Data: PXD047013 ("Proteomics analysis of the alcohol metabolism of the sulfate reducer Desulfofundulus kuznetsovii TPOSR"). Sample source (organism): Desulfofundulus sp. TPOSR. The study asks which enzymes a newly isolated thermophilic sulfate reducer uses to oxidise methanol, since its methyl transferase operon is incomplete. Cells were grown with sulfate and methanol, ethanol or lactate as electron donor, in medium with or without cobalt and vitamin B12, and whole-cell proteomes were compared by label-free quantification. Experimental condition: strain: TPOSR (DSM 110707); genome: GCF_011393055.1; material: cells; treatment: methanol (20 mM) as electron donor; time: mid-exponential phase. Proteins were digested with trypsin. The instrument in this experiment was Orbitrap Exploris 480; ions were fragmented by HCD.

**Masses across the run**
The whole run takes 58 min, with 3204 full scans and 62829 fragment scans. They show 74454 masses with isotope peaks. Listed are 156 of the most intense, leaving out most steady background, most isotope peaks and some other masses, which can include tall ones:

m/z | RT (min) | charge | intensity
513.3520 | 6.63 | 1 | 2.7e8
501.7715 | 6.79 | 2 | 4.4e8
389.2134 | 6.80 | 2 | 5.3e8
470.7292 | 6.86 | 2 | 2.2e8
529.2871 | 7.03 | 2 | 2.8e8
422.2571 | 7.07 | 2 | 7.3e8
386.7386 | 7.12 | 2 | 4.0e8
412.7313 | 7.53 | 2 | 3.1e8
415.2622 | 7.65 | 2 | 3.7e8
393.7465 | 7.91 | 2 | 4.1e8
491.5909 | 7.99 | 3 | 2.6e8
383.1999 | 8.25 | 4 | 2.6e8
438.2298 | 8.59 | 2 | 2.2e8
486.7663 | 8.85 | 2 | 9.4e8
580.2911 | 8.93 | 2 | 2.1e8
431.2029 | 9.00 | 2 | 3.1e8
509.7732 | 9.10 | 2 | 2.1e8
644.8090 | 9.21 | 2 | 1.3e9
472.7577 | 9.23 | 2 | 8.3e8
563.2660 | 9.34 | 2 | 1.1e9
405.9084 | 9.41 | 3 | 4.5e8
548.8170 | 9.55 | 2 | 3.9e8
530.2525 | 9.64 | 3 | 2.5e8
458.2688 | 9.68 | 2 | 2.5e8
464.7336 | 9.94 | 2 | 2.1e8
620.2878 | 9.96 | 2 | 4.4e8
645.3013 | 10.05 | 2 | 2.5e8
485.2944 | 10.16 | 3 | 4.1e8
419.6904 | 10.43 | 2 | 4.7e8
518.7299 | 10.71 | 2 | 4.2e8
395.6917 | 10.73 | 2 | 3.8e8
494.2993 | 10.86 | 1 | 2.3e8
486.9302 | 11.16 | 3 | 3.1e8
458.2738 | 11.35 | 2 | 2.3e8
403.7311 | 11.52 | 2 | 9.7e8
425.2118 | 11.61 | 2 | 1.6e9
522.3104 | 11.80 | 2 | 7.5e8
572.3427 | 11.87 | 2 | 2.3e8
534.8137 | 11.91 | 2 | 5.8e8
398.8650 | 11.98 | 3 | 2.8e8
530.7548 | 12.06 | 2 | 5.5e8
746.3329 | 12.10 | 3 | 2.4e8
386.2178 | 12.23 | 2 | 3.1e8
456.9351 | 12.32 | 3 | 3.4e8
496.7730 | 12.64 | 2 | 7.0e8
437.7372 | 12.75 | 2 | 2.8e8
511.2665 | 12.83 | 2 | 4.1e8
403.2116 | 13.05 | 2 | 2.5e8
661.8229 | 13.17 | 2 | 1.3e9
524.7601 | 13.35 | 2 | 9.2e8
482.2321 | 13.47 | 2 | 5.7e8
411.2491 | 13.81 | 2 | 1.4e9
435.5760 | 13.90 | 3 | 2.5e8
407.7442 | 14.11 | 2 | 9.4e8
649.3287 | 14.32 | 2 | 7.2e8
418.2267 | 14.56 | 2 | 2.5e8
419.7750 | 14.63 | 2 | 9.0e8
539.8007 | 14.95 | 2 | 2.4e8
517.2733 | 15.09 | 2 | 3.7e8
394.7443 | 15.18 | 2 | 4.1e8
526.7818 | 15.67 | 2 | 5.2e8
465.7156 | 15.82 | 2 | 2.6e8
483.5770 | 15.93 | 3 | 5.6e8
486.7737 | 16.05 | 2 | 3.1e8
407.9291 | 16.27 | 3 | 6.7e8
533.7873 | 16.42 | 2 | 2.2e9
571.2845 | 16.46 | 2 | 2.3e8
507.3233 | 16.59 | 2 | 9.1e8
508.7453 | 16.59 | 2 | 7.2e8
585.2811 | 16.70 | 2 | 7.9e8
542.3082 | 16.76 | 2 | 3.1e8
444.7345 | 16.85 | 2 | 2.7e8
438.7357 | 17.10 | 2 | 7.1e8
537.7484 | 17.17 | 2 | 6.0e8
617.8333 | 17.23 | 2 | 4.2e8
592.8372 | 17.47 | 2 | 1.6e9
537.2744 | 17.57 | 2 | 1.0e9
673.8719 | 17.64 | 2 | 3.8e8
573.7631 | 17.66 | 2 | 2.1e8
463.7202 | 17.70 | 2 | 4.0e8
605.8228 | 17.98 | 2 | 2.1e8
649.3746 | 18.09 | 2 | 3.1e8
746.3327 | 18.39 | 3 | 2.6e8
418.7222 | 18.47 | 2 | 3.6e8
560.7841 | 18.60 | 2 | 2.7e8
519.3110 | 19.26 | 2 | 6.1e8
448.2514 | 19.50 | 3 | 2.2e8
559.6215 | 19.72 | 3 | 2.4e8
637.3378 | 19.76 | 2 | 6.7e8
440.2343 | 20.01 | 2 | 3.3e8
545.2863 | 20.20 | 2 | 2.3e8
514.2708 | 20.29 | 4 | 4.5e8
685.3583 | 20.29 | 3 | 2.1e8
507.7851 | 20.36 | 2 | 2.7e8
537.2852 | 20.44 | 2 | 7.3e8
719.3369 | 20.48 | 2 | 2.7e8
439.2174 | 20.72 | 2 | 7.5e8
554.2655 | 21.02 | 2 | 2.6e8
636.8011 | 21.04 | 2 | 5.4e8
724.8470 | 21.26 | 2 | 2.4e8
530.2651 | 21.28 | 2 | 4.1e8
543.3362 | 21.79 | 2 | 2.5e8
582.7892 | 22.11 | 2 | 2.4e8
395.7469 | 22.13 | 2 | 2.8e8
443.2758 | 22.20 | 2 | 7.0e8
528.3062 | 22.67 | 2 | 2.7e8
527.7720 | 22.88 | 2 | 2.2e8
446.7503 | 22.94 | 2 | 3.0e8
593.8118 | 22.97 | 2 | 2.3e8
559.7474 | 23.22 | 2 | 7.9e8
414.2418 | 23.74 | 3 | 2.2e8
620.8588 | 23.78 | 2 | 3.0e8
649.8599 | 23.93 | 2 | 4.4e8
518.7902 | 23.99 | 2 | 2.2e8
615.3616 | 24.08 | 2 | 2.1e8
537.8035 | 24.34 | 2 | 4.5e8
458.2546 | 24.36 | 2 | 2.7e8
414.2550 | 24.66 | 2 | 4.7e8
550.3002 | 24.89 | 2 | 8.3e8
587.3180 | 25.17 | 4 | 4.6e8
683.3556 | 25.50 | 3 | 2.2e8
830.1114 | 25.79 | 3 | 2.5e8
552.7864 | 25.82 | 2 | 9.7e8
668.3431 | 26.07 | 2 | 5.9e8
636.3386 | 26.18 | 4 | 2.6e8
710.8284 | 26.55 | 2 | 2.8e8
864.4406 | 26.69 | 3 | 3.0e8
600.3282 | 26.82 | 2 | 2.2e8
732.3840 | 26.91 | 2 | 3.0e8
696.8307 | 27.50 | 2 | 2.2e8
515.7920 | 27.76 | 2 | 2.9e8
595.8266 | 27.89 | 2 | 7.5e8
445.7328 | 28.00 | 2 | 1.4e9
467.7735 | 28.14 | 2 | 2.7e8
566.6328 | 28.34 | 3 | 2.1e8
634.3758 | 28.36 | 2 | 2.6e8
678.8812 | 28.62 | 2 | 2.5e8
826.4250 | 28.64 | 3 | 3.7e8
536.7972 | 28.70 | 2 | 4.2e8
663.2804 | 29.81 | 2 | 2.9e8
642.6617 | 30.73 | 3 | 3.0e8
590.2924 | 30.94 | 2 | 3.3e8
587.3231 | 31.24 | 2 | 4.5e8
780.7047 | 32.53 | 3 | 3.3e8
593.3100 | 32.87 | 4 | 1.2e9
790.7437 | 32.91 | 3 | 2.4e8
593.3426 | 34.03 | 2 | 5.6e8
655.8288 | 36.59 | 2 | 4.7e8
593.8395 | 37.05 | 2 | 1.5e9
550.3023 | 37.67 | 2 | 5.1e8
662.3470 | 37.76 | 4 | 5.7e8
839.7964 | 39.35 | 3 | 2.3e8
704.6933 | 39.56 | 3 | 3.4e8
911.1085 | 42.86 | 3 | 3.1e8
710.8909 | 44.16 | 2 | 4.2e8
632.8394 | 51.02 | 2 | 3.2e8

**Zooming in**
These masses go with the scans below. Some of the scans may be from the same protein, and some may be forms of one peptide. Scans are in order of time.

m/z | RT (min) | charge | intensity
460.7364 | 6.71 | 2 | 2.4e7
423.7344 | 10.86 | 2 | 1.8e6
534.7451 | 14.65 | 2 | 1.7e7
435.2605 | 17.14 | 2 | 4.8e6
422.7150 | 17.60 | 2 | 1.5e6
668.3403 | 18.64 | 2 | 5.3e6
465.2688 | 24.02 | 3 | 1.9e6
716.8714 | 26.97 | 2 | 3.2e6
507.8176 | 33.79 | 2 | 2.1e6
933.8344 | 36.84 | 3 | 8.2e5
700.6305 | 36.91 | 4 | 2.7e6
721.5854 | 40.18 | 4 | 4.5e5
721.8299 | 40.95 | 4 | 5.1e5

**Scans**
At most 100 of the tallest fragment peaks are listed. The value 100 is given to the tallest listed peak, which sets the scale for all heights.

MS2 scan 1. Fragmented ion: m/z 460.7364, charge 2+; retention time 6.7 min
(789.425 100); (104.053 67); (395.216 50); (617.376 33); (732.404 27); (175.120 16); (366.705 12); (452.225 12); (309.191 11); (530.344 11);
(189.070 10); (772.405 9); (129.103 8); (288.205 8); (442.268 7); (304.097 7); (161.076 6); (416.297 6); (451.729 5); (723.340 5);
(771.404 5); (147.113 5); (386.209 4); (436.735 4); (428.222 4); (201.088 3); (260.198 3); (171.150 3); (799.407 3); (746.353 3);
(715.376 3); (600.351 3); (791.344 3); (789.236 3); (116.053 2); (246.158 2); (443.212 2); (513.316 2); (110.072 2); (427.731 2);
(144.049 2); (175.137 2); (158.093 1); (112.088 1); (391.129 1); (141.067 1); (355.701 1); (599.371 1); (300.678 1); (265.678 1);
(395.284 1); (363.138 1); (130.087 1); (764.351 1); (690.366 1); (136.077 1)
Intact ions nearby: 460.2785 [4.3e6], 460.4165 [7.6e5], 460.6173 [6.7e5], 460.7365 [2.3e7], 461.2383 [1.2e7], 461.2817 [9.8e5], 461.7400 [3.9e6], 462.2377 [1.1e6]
Fragment matches: [(175.120, "y1"), (288.205, "y2"), (416.297, "y3"), (530.344, "y4"), (265.678, "y4++"), (617.376, "y5"), (309.191, "y5++"), (732.404, "y6"), (366.705, "y6++"), (789.425, "y7"), (395.216, "y7++"), (189.070, "b2"), (304.097, "b3"), (391.129, "b4"), (746.353, "b7"), (158.093, "y1-NH3"), (513.316, "y4-NH3"), (599.371, "y5-H2O"), (600.351, "y5-NH3"), (300.678, "y5-NH3++"), (715.376, "y6-NH3"), (772.405, "y7-NH3"), (386.209, "y7-H2O++"), (161.076, "a2"), (451.729, "precursor-H2O++"), (452.225, "precursor-NH3++"), (104.053, "Imm-M"), (112.088, "Imm-R-NH3")]
Candidate sequences:
  MGDSNKIR 99%
Source protein: Do/DeqQ family serine protease (SAMN02745219_03434, A0A1M6MHR5, Desulfofundulus thermosubterraneus)

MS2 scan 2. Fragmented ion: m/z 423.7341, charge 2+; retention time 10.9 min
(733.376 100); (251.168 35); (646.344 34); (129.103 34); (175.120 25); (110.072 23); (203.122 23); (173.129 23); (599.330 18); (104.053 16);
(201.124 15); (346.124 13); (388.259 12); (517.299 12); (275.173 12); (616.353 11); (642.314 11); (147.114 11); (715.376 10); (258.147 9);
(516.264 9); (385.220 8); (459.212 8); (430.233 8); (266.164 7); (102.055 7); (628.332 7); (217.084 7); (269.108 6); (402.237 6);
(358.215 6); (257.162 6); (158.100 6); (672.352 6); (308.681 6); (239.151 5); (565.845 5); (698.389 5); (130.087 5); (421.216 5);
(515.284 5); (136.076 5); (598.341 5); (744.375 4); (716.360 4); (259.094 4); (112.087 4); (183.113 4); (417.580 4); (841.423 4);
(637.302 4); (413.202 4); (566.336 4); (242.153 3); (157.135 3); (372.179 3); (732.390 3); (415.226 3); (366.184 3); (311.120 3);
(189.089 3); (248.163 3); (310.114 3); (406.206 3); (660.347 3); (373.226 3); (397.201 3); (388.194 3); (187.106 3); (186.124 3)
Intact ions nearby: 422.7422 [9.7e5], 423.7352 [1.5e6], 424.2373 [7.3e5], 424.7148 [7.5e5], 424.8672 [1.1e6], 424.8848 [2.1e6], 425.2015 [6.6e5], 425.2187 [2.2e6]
Fragment matches: [(147.114, "y1"), (275.173, "y2"), (388.259, "y3"), (517.299, "y4"), (646.344, "y5"), (733.376, "y6"), (201.124, "b2"), (459.212, "b4"), (129.103, "y1-H2O"), (130.087, "y1-NH3"), (257.162, "y2-H2O"), (258.147, "y2-NH3"), (628.332, "y5-H2O"), (183.113, "b2-H2O"), (173.129, "a2"), (346.124, "internal-SEE"), (372.179, "internal-EEL"), (102.055, "Imm-E")]
Candidate sequences:
  LSEELQK 99%
Source protein: HepT-like domain-containing protein (SAMN02745219_02083, A0A1M6HQP1, Desulfofundulus thermosubterraneus)

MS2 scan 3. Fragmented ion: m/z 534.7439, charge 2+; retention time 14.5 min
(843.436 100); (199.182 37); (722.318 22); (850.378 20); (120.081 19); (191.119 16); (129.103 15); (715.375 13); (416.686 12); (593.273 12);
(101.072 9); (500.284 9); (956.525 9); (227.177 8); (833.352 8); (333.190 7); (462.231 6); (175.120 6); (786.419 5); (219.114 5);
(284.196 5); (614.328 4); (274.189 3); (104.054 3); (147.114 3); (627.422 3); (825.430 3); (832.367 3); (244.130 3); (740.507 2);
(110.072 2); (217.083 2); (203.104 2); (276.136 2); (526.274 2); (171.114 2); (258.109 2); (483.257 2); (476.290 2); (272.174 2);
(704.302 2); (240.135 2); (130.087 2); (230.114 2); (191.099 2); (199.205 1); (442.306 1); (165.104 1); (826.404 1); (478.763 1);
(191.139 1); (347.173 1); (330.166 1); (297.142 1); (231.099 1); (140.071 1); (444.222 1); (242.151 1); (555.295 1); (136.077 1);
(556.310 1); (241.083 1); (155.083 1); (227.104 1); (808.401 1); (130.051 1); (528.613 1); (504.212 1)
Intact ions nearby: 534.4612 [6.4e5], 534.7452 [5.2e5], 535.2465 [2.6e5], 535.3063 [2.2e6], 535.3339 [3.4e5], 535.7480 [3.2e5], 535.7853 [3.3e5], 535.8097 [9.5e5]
Fragment matches: [(175.120, "y1"), (333.190, "y3"), (462.231, "y4"), (593.273, "y5"), (297.142, "y5++"), (722.318, "y6"), (850.378, "y7"), (219.114, "b2"), (347.173, "b3"), (444.222, "y4-H2O"), (704.302, "y6-H2O"), (832.367, "y7-H2O"), (833.352, "y7-NH3"), (416.686, "y7-H2O++"), (191.119, "a2"), (101.072, "Imm-Q"), (104.054, "Imm-M"), (120.081, "Imm-F")]
Candidate sequences:
  AFQEMEGTR 99%
Source protein: 3-isopropylmalate dehydratase large subunit (leuC, A0A1M6ISZ5, Desulfofundulus thermosubterraneus)

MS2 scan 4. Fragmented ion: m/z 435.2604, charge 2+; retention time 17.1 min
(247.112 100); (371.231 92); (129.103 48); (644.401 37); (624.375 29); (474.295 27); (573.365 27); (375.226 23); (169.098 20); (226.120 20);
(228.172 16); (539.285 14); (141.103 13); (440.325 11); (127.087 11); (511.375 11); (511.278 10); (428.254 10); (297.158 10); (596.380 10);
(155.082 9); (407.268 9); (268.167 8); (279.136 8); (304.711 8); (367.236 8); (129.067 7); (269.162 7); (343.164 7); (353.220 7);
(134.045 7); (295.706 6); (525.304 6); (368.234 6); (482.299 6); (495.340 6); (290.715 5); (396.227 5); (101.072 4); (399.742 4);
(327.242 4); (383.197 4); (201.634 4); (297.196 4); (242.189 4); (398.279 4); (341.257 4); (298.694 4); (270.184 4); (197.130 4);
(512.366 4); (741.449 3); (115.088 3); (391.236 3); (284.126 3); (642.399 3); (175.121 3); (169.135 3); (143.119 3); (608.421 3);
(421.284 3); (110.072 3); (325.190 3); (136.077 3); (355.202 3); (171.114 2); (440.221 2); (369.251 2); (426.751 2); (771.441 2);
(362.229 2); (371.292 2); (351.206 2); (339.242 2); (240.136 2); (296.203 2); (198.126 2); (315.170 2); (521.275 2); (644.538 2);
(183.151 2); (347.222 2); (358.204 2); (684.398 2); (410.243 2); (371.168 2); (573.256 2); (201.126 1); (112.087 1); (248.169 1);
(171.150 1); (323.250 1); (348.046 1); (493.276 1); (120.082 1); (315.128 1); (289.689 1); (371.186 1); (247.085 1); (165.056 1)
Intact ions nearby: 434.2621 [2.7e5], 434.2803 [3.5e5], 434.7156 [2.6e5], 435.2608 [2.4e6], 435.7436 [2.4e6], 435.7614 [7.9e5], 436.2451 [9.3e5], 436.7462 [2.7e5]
Fragment matches: [(134.045, "y1"), (375.226, "y3"), (474.295, "y4"), (573.365, "y5"), (644.401, "y6"), (741.449, "y7"), (371.231, "y7++"), (399.742, "y8++"), (129.067, "b2"), (226.120, "b3"), (297.158, "b4"), (396.227, "b5"), (362.229, "y7-H2O++"), (101.072, "a2"), (198.126, "a3"), (269.162, "a4"), (368.234, "a5"), (426.751, "precursor-NH3++"), (268.167, "internal-PAV"), (270.184, "internal-AVV"), (325.190, "internal-GPAV"), (327.242, "internal-VVK"), (341.257, "internal-VKI"), (367.236, "internal-PAVV"), (398.279, "internal-AVVK"), (440.325, "internal-VVKI"), (608.421, "internal-PAVVKI")]
Candidate sequences:
  AGPAVVKID 99%
Source protein: Do/DeqQ family serine protease (SAMN02745219_03434, A0A1M6MHR5, Desulfofundulus thermosubterraneus)

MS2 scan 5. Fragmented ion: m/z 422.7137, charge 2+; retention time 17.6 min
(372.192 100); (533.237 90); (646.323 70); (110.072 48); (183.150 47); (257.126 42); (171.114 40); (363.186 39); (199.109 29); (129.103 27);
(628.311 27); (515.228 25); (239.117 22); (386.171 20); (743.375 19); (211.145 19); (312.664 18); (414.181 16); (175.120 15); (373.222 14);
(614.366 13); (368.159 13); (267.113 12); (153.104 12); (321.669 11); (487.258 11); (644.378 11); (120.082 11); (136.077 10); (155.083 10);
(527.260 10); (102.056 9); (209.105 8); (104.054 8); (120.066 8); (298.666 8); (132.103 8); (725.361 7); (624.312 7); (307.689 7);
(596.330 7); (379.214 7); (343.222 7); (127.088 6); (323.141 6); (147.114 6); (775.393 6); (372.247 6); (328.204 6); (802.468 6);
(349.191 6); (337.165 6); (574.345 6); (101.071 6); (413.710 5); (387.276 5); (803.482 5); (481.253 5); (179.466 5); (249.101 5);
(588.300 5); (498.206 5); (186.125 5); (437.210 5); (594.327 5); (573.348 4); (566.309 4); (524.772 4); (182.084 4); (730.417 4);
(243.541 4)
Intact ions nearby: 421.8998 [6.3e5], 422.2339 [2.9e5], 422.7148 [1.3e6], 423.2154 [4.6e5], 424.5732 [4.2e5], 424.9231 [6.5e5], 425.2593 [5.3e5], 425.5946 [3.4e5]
Fragment matches: [(120.066, "y1"), (257.126, "y2"), (386.171, "y3"), (533.237, "y4"), (646.323, "y5"), (743.375, "y6"), (372.192, "y6++"), (199.109, "b2"), (588.300, "b5"), (725.361, "b6"), (363.186, "b6++"), (102.056, "y1-H2O"), (239.117, "y2-H2O"), (368.159, "y3-H2O"), (515.228, "y4-H2O"), (628.311, "y5-H2O"), (171.114, "a2"), (413.710, "precursor-H2O++"), (183.150, "internal-PI-CO"), (211.145, "internal-PI"), (414.181, "internal-FEH"), (487.258, "internal-PIFE"), (527.260, "internal-IFEH"), (624.312, "internal-PIFEH"), (110.072, "Imm-H"), (120.082, "Imm-F")]
Candidate sequences:
  TPIFEHT 90%
Source protein: Histidine--tRNA ligase (hisS, A0A1M6IEE6, Desulfofundulus thermosubterraneus)

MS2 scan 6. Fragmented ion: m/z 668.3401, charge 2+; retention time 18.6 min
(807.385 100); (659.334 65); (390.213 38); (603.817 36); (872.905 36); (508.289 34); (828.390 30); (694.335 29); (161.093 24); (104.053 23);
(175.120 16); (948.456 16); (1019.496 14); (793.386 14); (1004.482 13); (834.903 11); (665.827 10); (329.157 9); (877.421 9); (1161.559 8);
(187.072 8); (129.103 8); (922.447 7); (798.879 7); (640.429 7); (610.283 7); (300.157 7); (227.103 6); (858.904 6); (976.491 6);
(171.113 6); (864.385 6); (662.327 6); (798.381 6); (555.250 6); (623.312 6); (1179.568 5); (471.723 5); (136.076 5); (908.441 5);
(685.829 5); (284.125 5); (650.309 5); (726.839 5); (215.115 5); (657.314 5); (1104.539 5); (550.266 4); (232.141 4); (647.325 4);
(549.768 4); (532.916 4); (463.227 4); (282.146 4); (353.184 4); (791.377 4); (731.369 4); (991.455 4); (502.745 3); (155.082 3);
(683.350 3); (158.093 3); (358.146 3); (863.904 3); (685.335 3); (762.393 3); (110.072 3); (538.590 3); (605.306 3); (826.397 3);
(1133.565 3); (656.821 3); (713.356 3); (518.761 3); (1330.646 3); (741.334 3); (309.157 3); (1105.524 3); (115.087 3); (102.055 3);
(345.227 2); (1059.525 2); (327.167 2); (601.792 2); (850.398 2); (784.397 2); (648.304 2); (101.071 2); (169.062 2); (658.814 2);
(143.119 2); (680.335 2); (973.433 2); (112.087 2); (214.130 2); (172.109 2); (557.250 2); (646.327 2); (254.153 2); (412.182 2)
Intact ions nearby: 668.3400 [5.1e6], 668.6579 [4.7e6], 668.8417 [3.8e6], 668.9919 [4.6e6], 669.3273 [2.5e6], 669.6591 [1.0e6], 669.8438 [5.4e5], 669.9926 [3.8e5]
Fragment matches: [(175.120, "y1"), (232.141, "y2"), (345.227, "y3"), (508.289, "y4"), (623.312, "y5"), (390.213, "y6++"), (518.761, "y9++"), (603.817, "y11++"), (187.072, "b2"), (300.157, "b3"), (713.356, "b7"), (828.390, "b8"), (991.455, "b9"), (1104.539, "b10"), (1161.559, "b11"), (158.093, "y1-NH3"), (214.130, "y2-H2O"), (215.115, "y2-NH3"), (605.306, "y5-H2O"), (762.393, "y6-NH3"), (877.421, "y7-NH3"), (948.456, "y8-NH3"), (1019.496, "y9-NH3"), (169.062, "b2-H2O"), (282.146, "b3-H2O"), (353.184, "b4-H2O"), (973.433, "b9-H2O"), (102.055, "a1"), (1133.565, "a11"), (659.334, "precursor-H2O++"), (143.119, "internal-GL-CO"), (171.113, "internal-GL"), (112.087, "Imm-R-NH3"), (136.076, "Imm-Y")]
Candidate sequences:
  EGLAADRDYLGR 99%
Source protein: Histidine--tRNA ligase (hisS, A0A1M6IEE6, Desulfofundulus thermosubterraneus)

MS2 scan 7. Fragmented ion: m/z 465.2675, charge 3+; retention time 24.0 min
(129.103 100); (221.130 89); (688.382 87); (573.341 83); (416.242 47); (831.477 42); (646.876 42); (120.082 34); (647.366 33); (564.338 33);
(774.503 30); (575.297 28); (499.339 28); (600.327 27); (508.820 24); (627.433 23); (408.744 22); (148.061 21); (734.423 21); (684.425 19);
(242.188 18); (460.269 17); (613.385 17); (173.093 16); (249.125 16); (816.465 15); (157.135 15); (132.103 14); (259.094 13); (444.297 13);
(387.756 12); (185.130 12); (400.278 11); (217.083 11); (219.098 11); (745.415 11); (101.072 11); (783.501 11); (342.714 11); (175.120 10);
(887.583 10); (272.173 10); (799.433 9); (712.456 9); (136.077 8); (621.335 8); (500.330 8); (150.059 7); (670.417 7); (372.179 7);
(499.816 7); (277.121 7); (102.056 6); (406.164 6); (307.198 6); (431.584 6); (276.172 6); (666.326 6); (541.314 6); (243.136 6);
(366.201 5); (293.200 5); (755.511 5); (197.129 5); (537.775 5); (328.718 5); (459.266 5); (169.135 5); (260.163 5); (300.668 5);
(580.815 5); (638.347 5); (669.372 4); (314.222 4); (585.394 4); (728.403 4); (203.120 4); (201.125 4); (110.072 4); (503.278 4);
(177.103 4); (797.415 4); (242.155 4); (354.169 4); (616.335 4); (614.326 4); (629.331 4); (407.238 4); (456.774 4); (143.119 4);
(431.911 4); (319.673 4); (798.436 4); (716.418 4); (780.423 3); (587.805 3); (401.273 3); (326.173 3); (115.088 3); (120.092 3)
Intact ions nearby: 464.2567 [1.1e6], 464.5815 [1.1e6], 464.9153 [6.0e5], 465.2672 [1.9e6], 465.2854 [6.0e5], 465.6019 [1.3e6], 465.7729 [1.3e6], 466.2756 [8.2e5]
Fragment matches: [(175.120, "y1"), (272.173, "y2"), (499.339, "y4"), (627.433, "y5"), (314.222, "y5++"), (774.503, "y6"), (387.756, "y6++"), (887.583, "y7"), (444.297, "y7++"), (508.820, "y8++"), (573.341, "y9++"), (646.876, "y10++"), (431.584, "y10+++"), (249.125, "b2"), (499.816, "y8-H2O++"), (564.338, "y9-H2O++"), (221.130, "a2"), (459.266, "precursor-H2O+++"), (354.169, "internal-EEI-H2O"), (372.179, "internal-EEI"), (406.164, "internal-FEE"), (102.056, "Imm-E"), (120.082, "Imm-F")]
Candidate sequences:
  TFEEIFKVKPR 99%
Source protein: Tungstate transport system ATP-binding protein (SAMN02745219_01145, A0A1M6E8F4, Desulfofundulus thermosubterraneus)

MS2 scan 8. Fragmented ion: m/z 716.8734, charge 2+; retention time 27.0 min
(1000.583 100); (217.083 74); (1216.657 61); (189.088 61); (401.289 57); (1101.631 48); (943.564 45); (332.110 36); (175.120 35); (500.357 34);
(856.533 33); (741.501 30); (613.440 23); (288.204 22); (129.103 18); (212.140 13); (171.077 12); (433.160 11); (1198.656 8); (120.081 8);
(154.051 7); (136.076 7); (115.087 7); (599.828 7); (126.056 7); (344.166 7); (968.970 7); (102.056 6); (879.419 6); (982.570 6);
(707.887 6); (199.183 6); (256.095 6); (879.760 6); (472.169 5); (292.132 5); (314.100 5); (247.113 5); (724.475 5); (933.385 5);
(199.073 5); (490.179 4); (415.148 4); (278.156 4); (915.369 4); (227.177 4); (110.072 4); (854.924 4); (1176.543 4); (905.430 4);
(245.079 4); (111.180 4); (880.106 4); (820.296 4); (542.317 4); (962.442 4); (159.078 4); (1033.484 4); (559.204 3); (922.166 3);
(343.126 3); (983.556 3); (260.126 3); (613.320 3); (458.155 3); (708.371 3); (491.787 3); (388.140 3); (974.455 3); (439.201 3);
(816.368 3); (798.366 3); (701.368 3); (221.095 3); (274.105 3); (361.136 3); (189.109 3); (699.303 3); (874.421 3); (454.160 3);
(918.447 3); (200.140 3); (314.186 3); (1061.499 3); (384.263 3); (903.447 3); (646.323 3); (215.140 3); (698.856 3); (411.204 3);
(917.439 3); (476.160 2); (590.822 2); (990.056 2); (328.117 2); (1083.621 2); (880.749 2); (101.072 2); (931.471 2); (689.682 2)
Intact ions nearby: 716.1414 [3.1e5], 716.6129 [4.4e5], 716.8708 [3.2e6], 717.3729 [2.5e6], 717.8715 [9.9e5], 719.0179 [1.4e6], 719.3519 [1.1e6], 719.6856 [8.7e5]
Fragment matches: [(175.120, "y1"), (288.204, "y2"), (401.289, "y3"), (500.357, "y4"), (613.440, "y5"), (741.501, "y6"), (856.533, "y7"), (943.564, "y8"), (1000.583, "y9"), (1101.631, "y10"), (1216.657, "y11"), (217.083, "b2"), (332.110, "b3"), (433.160, "b4"), (490.179, "b5"), (820.296, "b8"), (933.385, "b9"), (384.263, "y3-NH3"), (724.475, "y6-NH3"), (982.570, "y9-H2O"), (983.556, "y9-NH3"), (491.787, "y9-H2O++"), (1083.621, "y10-H2O"), (542.317, "y10-H2O++"), (1198.656, "y11-H2O"), (599.828, "y11-H2O++"), (199.073, "b2-H2O"), (314.100, "b3-H2O"), (415.148, "b4-H2O"), (472.169, "b5-H2O"), (559.204, "b6-H2O"), (915.369, "b9-H2O"), (189.088, "a2"), (159.078, "internal-TG"), (199.183, "internal-LI-CO"), (227.177, "internal-LI"), (245.079, "internal-ED"), (256.095, "internal-DTG-H2O"), (274.105, "internal-DTG"), (361.136, "internal-DTGS"), (101.072, "Imm-Q"), (102.056, "Imm-E")]
Candidate sequences:
  SEDTGSDQLVLIR 99%
Source protein: Stage III sporulation protein AG (SAMN02745219_01754, A0A1M6GJA3, Desulfofundulus thermosubterraneus)

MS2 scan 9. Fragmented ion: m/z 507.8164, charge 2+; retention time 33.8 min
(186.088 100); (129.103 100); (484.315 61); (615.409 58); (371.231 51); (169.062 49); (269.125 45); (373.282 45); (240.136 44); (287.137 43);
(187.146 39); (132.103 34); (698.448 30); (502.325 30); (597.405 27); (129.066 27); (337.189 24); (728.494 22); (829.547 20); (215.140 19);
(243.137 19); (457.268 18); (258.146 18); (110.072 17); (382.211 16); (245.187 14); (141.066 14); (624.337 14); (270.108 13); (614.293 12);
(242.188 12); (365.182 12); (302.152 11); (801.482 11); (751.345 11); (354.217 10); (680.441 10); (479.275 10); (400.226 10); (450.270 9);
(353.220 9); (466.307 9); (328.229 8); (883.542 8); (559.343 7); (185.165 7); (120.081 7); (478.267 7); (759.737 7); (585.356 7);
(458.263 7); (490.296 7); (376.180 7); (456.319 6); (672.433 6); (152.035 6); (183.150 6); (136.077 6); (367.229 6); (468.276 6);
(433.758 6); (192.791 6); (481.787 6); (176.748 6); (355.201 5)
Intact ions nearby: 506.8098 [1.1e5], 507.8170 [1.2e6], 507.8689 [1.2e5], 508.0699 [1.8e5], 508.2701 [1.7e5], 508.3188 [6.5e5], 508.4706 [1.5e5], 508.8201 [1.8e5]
Fragment matches: [(132.103, "y1"), (245.187, "y2"), (373.282, "y3"), (502.325, "y4"), (615.409, "y5"), (728.494, "y6"), (829.547, "y7"), (186.088, "b2"), (287.137, "b3"), (400.226, "b4"), (883.542, "b8"), (484.315, "y4-H2O"), (597.405, "y5-H2O"), (169.062, "b2-NH3"), (269.125, "b3-H2O"), (270.108, "b3-NH3"), (382.211, "b4-H2O"), (624.337, "b6-H2O"), (433.758, "b8-NH3++"), (187.146, "internal-TI-CO"), (215.140, "internal-TI"), (240.136, "internal-EK-H2O"), (242.188, "internal-KI"), (243.137, "internal-IE"), (258.146, "internal-EK"), (353.220, "internal-IEK-H2O"), (371.231, "internal-IEK"), (457.268, "internal-TIIE")]
Candidate sequences:
  GQTIIEKIL 99%
Source protein: 3-isopropylmalate dehydratase large subunit (leuC, A0A1M6ISZ5, Desulfofundulus thermosubterraneus)

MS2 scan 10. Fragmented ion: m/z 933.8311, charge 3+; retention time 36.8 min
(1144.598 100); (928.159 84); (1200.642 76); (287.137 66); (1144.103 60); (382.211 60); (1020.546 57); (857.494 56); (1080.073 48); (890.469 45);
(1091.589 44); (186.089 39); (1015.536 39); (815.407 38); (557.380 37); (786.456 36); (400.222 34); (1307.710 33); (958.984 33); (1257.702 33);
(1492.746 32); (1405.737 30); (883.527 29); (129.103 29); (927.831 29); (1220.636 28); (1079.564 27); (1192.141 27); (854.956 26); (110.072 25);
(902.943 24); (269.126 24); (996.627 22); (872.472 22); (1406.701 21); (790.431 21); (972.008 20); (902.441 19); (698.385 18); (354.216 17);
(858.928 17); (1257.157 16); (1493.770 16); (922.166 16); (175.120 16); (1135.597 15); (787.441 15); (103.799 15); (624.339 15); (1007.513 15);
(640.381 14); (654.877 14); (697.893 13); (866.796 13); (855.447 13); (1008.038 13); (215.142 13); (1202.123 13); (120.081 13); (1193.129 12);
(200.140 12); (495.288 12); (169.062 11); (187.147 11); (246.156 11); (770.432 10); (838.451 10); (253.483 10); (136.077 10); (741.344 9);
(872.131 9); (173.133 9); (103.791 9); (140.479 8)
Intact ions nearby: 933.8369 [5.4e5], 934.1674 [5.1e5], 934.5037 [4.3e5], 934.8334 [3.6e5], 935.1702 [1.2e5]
Compared with scan 9, this peptide measures about 1784.85 Da heavier. Shared peaks include scan 9's b2, b3, b4 and b8.
Fragment matches: [(175.120, "y1"), (246.156, "y2"), (557.380, "y5"), (786.456, "y7"), (857.494, "y8"), (1020.546, "y9"), (1091.589, "y10"), (1220.636, "y11"), (1405.737, "y13"), (1492.746, "y14"), (815.407, "y15++"), (858.928, "y16++"), (902.441, "y17++"), (958.984, "y18++"), (1015.536, "y19++"), (1079.564, "y20++"), (1144.103, "y21++"), (1200.642, "y22++"), (1257.157, "y23++"), (838.451, "y23+++"), (1307.710, "y24++"), (186.089, "b2"), (287.137, "b3"), (400.222, "b4"), (770.432, "b7"), (883.527, "b8"), (996.627, "b9"), (697.893, "b13++"), (790.431, "b15++"), (854.956, "b16++"), (890.469, "b17++"), (972.008, "b18++"), (1007.513, "b19++"), (1135.597, "y21-NH3++"), (1192.141, "y22-NH3++"), (169.062, "b2-NH3"), (269.126, "b3-H2O"), (382.211, "b4-H2O"), (495.288, "b5-H2O"), (624.339, "b6-H2O"), (927.831, "precursor-H2O+++"), (928.159, "precursor-NH3+++"), (187.147, "internal-TI-CO"), (215.142, "internal-TI"), (110.072, "Imm-H"), (136.077, "Imm-Y"), (902.943, "y17++ iso1"), (1080.073, "y20++ iso1"), (1144.598, "y21++ iso1")]
Candidate sequences:
  GQTIIEKILSSHSGQEAYANDIVVAR 99%
Source protein: 3-isopropylmalate dehydratase large subunit (leuC, A0A1M6ISZ5, Desulfofundulus thermosubterraneus)

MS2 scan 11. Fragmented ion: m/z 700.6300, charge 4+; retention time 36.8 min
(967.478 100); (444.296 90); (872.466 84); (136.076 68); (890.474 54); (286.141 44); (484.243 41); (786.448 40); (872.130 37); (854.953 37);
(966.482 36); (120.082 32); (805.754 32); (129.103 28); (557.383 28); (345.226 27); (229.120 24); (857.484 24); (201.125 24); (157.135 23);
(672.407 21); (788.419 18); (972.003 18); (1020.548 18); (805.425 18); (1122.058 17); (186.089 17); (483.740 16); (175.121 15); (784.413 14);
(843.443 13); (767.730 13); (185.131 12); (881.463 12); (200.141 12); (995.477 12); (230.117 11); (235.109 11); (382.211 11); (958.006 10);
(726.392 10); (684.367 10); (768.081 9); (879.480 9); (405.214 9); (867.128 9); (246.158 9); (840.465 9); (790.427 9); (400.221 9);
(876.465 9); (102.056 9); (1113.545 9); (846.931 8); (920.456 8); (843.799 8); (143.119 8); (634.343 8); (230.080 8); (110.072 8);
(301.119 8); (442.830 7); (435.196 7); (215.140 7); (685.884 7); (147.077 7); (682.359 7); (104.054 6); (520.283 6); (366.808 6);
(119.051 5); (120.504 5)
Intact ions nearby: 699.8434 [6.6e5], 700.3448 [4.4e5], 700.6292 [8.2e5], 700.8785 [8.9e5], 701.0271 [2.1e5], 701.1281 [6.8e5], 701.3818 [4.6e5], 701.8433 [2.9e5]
The same neutral mass as scan 10, in a different charge state and at about the same time. The peaks in common include that scan's b17++, b18++, y1, y2, y5, y7, y8 and y9.
Fragment matches: [(175.121, "y1"), (246.158, "y2"), (345.226, "y3"), (444.296, "y4"), (557.383, "y5"), (672.407, "y6"), (786.448, "y7"), (857.484, "y8"), (1020.548, "y9"), (872.130, "y24+++"), (186.089, "b2"), (400.221, "b4"), (726.392, "b14++"), (790.427, "b15++"), (854.953, "b16++"), (890.474, "b17++"), (972.003, "b18++"), (1122.058, "b21++"), (840.465, "y8-NH3"), (382.211, "b4-H2O"), (881.463, "b17-H2O++"), (1113.545, "b21-NH3++"), (201.125, "internal-LS"), (215.140, "internal-TI"), (229.120, "internal-DI"), (230.080, "internal-ND"), (235.109, "internal-AY"), (102.056, "Imm-E"), (110.072, "Imm-H"), (136.076, "Imm-Y"), (872.466, "y24+++ iso1")]
Candidate sequences:
  GQTIIEKILSSHSGQEAYANDIVVAR 90%
Source protein: 3-isopropylmalate dehydratase large subunit (leuC, A0A1M6ISZ5, Desulfofundulus thermosubterraneus)

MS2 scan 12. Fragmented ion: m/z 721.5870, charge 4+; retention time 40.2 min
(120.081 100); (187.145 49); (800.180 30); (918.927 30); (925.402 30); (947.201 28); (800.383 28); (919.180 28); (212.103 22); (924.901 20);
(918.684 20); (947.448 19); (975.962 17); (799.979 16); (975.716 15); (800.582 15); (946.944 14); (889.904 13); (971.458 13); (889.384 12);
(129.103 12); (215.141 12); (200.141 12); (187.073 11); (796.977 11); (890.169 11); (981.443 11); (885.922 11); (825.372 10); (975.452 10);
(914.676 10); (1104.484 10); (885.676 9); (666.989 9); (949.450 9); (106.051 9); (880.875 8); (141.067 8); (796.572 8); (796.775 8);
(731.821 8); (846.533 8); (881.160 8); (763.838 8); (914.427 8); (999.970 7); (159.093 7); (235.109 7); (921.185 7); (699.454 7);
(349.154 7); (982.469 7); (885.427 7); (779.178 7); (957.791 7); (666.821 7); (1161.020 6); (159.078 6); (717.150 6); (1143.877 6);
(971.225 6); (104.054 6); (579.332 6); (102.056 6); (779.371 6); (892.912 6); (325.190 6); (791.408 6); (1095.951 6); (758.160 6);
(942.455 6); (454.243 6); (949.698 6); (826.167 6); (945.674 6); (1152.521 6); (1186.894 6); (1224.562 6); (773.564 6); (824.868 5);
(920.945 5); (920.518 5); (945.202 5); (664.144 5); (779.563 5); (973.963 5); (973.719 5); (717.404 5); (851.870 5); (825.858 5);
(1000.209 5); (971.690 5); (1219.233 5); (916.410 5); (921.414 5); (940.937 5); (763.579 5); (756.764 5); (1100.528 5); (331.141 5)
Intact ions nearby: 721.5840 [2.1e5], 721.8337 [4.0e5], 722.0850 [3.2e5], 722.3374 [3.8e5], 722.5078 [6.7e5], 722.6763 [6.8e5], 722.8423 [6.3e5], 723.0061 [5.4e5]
Fragment matches: [(454.243, "y4"), (731.821, "y13++"), (824.868, "y15++"), (889.384, "y16++"), (924.901, "y17++"), (981.443, "y18++"), (1104.484, "y20++"), (1161.020, "y21++"), (215.141, "b2"), (791.408, "b7"), (975.452, "b17++"), (916.410, "y9-H2O"), (880.875, "y16-NH3++"), (1095.951, "y20-NH3++"), (1152.521, "y21-NH3++"), (187.145, "a2"), (331.141, "internal-NSF-H2O"), (349.154, "internal-NSF"), (102.056, "Imm-E"), (104.054, "Imm-M"), (120.081, "Imm-F"), (825.372, "y15++ iso1"), (925.402, "y17++ iso1"), (975.962, "b17++ iso1")]
Candidate sequences:
  TINSFLDMLAEADDREQNGGDHHGLQ 90%
Source protein: HepT-like domain-containing protein (SAMN02745219_02083, A0A1M6HQP1, Desulfofundulus thermosubterraneus)

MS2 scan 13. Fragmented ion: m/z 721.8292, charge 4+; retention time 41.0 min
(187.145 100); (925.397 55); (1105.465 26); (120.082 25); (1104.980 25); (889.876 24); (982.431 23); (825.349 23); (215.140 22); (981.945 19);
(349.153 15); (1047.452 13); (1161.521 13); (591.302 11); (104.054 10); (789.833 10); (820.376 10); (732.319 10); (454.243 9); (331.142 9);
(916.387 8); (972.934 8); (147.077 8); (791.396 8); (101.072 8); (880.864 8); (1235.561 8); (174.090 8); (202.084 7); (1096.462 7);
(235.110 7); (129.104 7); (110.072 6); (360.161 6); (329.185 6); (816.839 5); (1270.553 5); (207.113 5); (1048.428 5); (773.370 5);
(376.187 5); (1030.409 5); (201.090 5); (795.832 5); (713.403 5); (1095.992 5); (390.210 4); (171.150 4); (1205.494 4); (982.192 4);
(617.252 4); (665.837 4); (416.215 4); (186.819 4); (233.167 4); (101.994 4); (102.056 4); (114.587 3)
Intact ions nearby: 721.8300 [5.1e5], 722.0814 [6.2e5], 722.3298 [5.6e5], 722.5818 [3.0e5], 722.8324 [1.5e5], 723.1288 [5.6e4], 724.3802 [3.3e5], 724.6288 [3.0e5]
Against scan 12, this peptide measures about 0.97 Da heavier. The peaks in common include scan 12's b2, b7 and y4. Shifted by that mass, divided by the ion's charge: that scan's y13++ to 732.319, y15++ to 825.349, y16++ to 889.876, y17++ to 925.397, y18++ to 981.945.
Fragment matches: [(147.077, "y1"), (454.243, "y4"), (591.302, "y5"), (820.376, "y8"), (732.319, "y13++"), (789.833, "y14++"), (825.349, "y15++"), (889.876, "y16++"), (925.397, "y17++"), (617.252, "y17+++"), (981.945, "y18++"), (1047.452, "y19++"), (1104.980, "y20++"), (1161.521, "y21++"), (215.140, "b2"), (329.185, "b3"), (416.215, "b4"), (791.396, "b7"), (816.839, "y15-NH3++"), (880.864, "y16-H2O++"), (916.387, "y17-H2O++"), (972.934, "y18-H2O++"), (1096.462, "y20-NH3++"), (187.145, "a2"), (174.090, "internal-NS-CO"), (201.090, "internal-AE"), (202.084, "internal-NS"), (207.113, "internal-SF-CO"), (235.110, "internal-SF"), (331.142, "internal-NSF-H2O"), (349.153, "internal-NSF"), (360.161, "internal-LDM"), (376.187, "internal-FLD"), (101.072, "Imm-Q"), (102.056, "Imm-E"), (104.054, "Imm-M"), (110.072, "Imm-H"), (120.082, "Imm-F")]
Candidate sequences:
  TINSFLDMLAEADDREQN[+0.9840]GGDHHGLQ 90%
  TINSFLDMLAEADDREQ[+0.9840]NGGDHHGLQ 5%
These differ only in where the modification sits.
Source protein: HepT-like domain-containing protein (SAMN02745219_02083, A0A1M6HQP1, Desulfofundulus thermosubterraneus)

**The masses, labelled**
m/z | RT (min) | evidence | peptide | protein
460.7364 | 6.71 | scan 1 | MGDSNKIR | Do/DeqQ family serine protease (A0A1M6MHR5)
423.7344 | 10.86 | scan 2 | LSEELQK | HepT-like domain-containing protein (A0A1M6HQP1)
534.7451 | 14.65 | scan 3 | AFQEMEGTR | leuC
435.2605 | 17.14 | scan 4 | AGPAVVKID | Do/DeqQ family serine protease (A0A1M6MHR5)
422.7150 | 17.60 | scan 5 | TPIFEHT | hisS
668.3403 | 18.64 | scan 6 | EGLAADRDYLGR | hisS
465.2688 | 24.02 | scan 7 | TFEEIFKVKPR | Tungstate transport system ATP-binding protein (A0A1M6E8F4)
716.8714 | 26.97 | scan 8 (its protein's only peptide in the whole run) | SEDTGSDQLVLIR | Stage III sporulation protein AG (A0A1M6GJA3) (rests on one peptide)
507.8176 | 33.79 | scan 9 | GQTIIEKIL | leuC
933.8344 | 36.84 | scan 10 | GQTIIEKILSSHSGQEAYANDIVVAR | leuC
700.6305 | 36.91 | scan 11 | GQTIIEKILSSHSGQEAYANDIVVAR | leuC
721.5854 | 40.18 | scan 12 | TINSFLDMLAEADDREQNGGDHHGLQ | HepT-like domain-containing protein (A0A1M6HQP1)
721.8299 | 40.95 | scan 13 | TINSFLDMLAEADDREQN[+0.9840]GGDHHGLQ (site uncertain) | HepT-like domain-containing protein (A0A1M6HQP1)

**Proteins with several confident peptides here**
- Scans 1 and 4: 2 peptides of Do/DeqQ family serine protease (SAMN02745219_03434, A0A1M6MHR5, Desulfofundulus thermosubterraneus). These scans cover residues 64-72 and 176-183 of its 383 residues.
- Scans 2, 12 and 13: 2 peptides of HepT-like domain-containing protein (SAMN02745219_02083, A0A1M6HQP1, Desulfofundulus thermosubterraneus). These scans cover residues 23-29 and 148-173 of its 173 residues.
- Scans 3, 9, 10 and 11: 3 peptides of 3-isopropylmalate dehydratase large subunit (leuC, A0A1M6ISZ5, Desulfofundulus thermosubterraneus). These scans cover residues 2-27 and 44-52 of its 418 residues.
- Scans 5 and 6: 2 peptides of Histidine--tRNA ligase (hisS, A0A1M6IEE6, Desulfofundulus thermosubterraneus). These scans cover residues 41-47 and 352-363 of its 424 residues.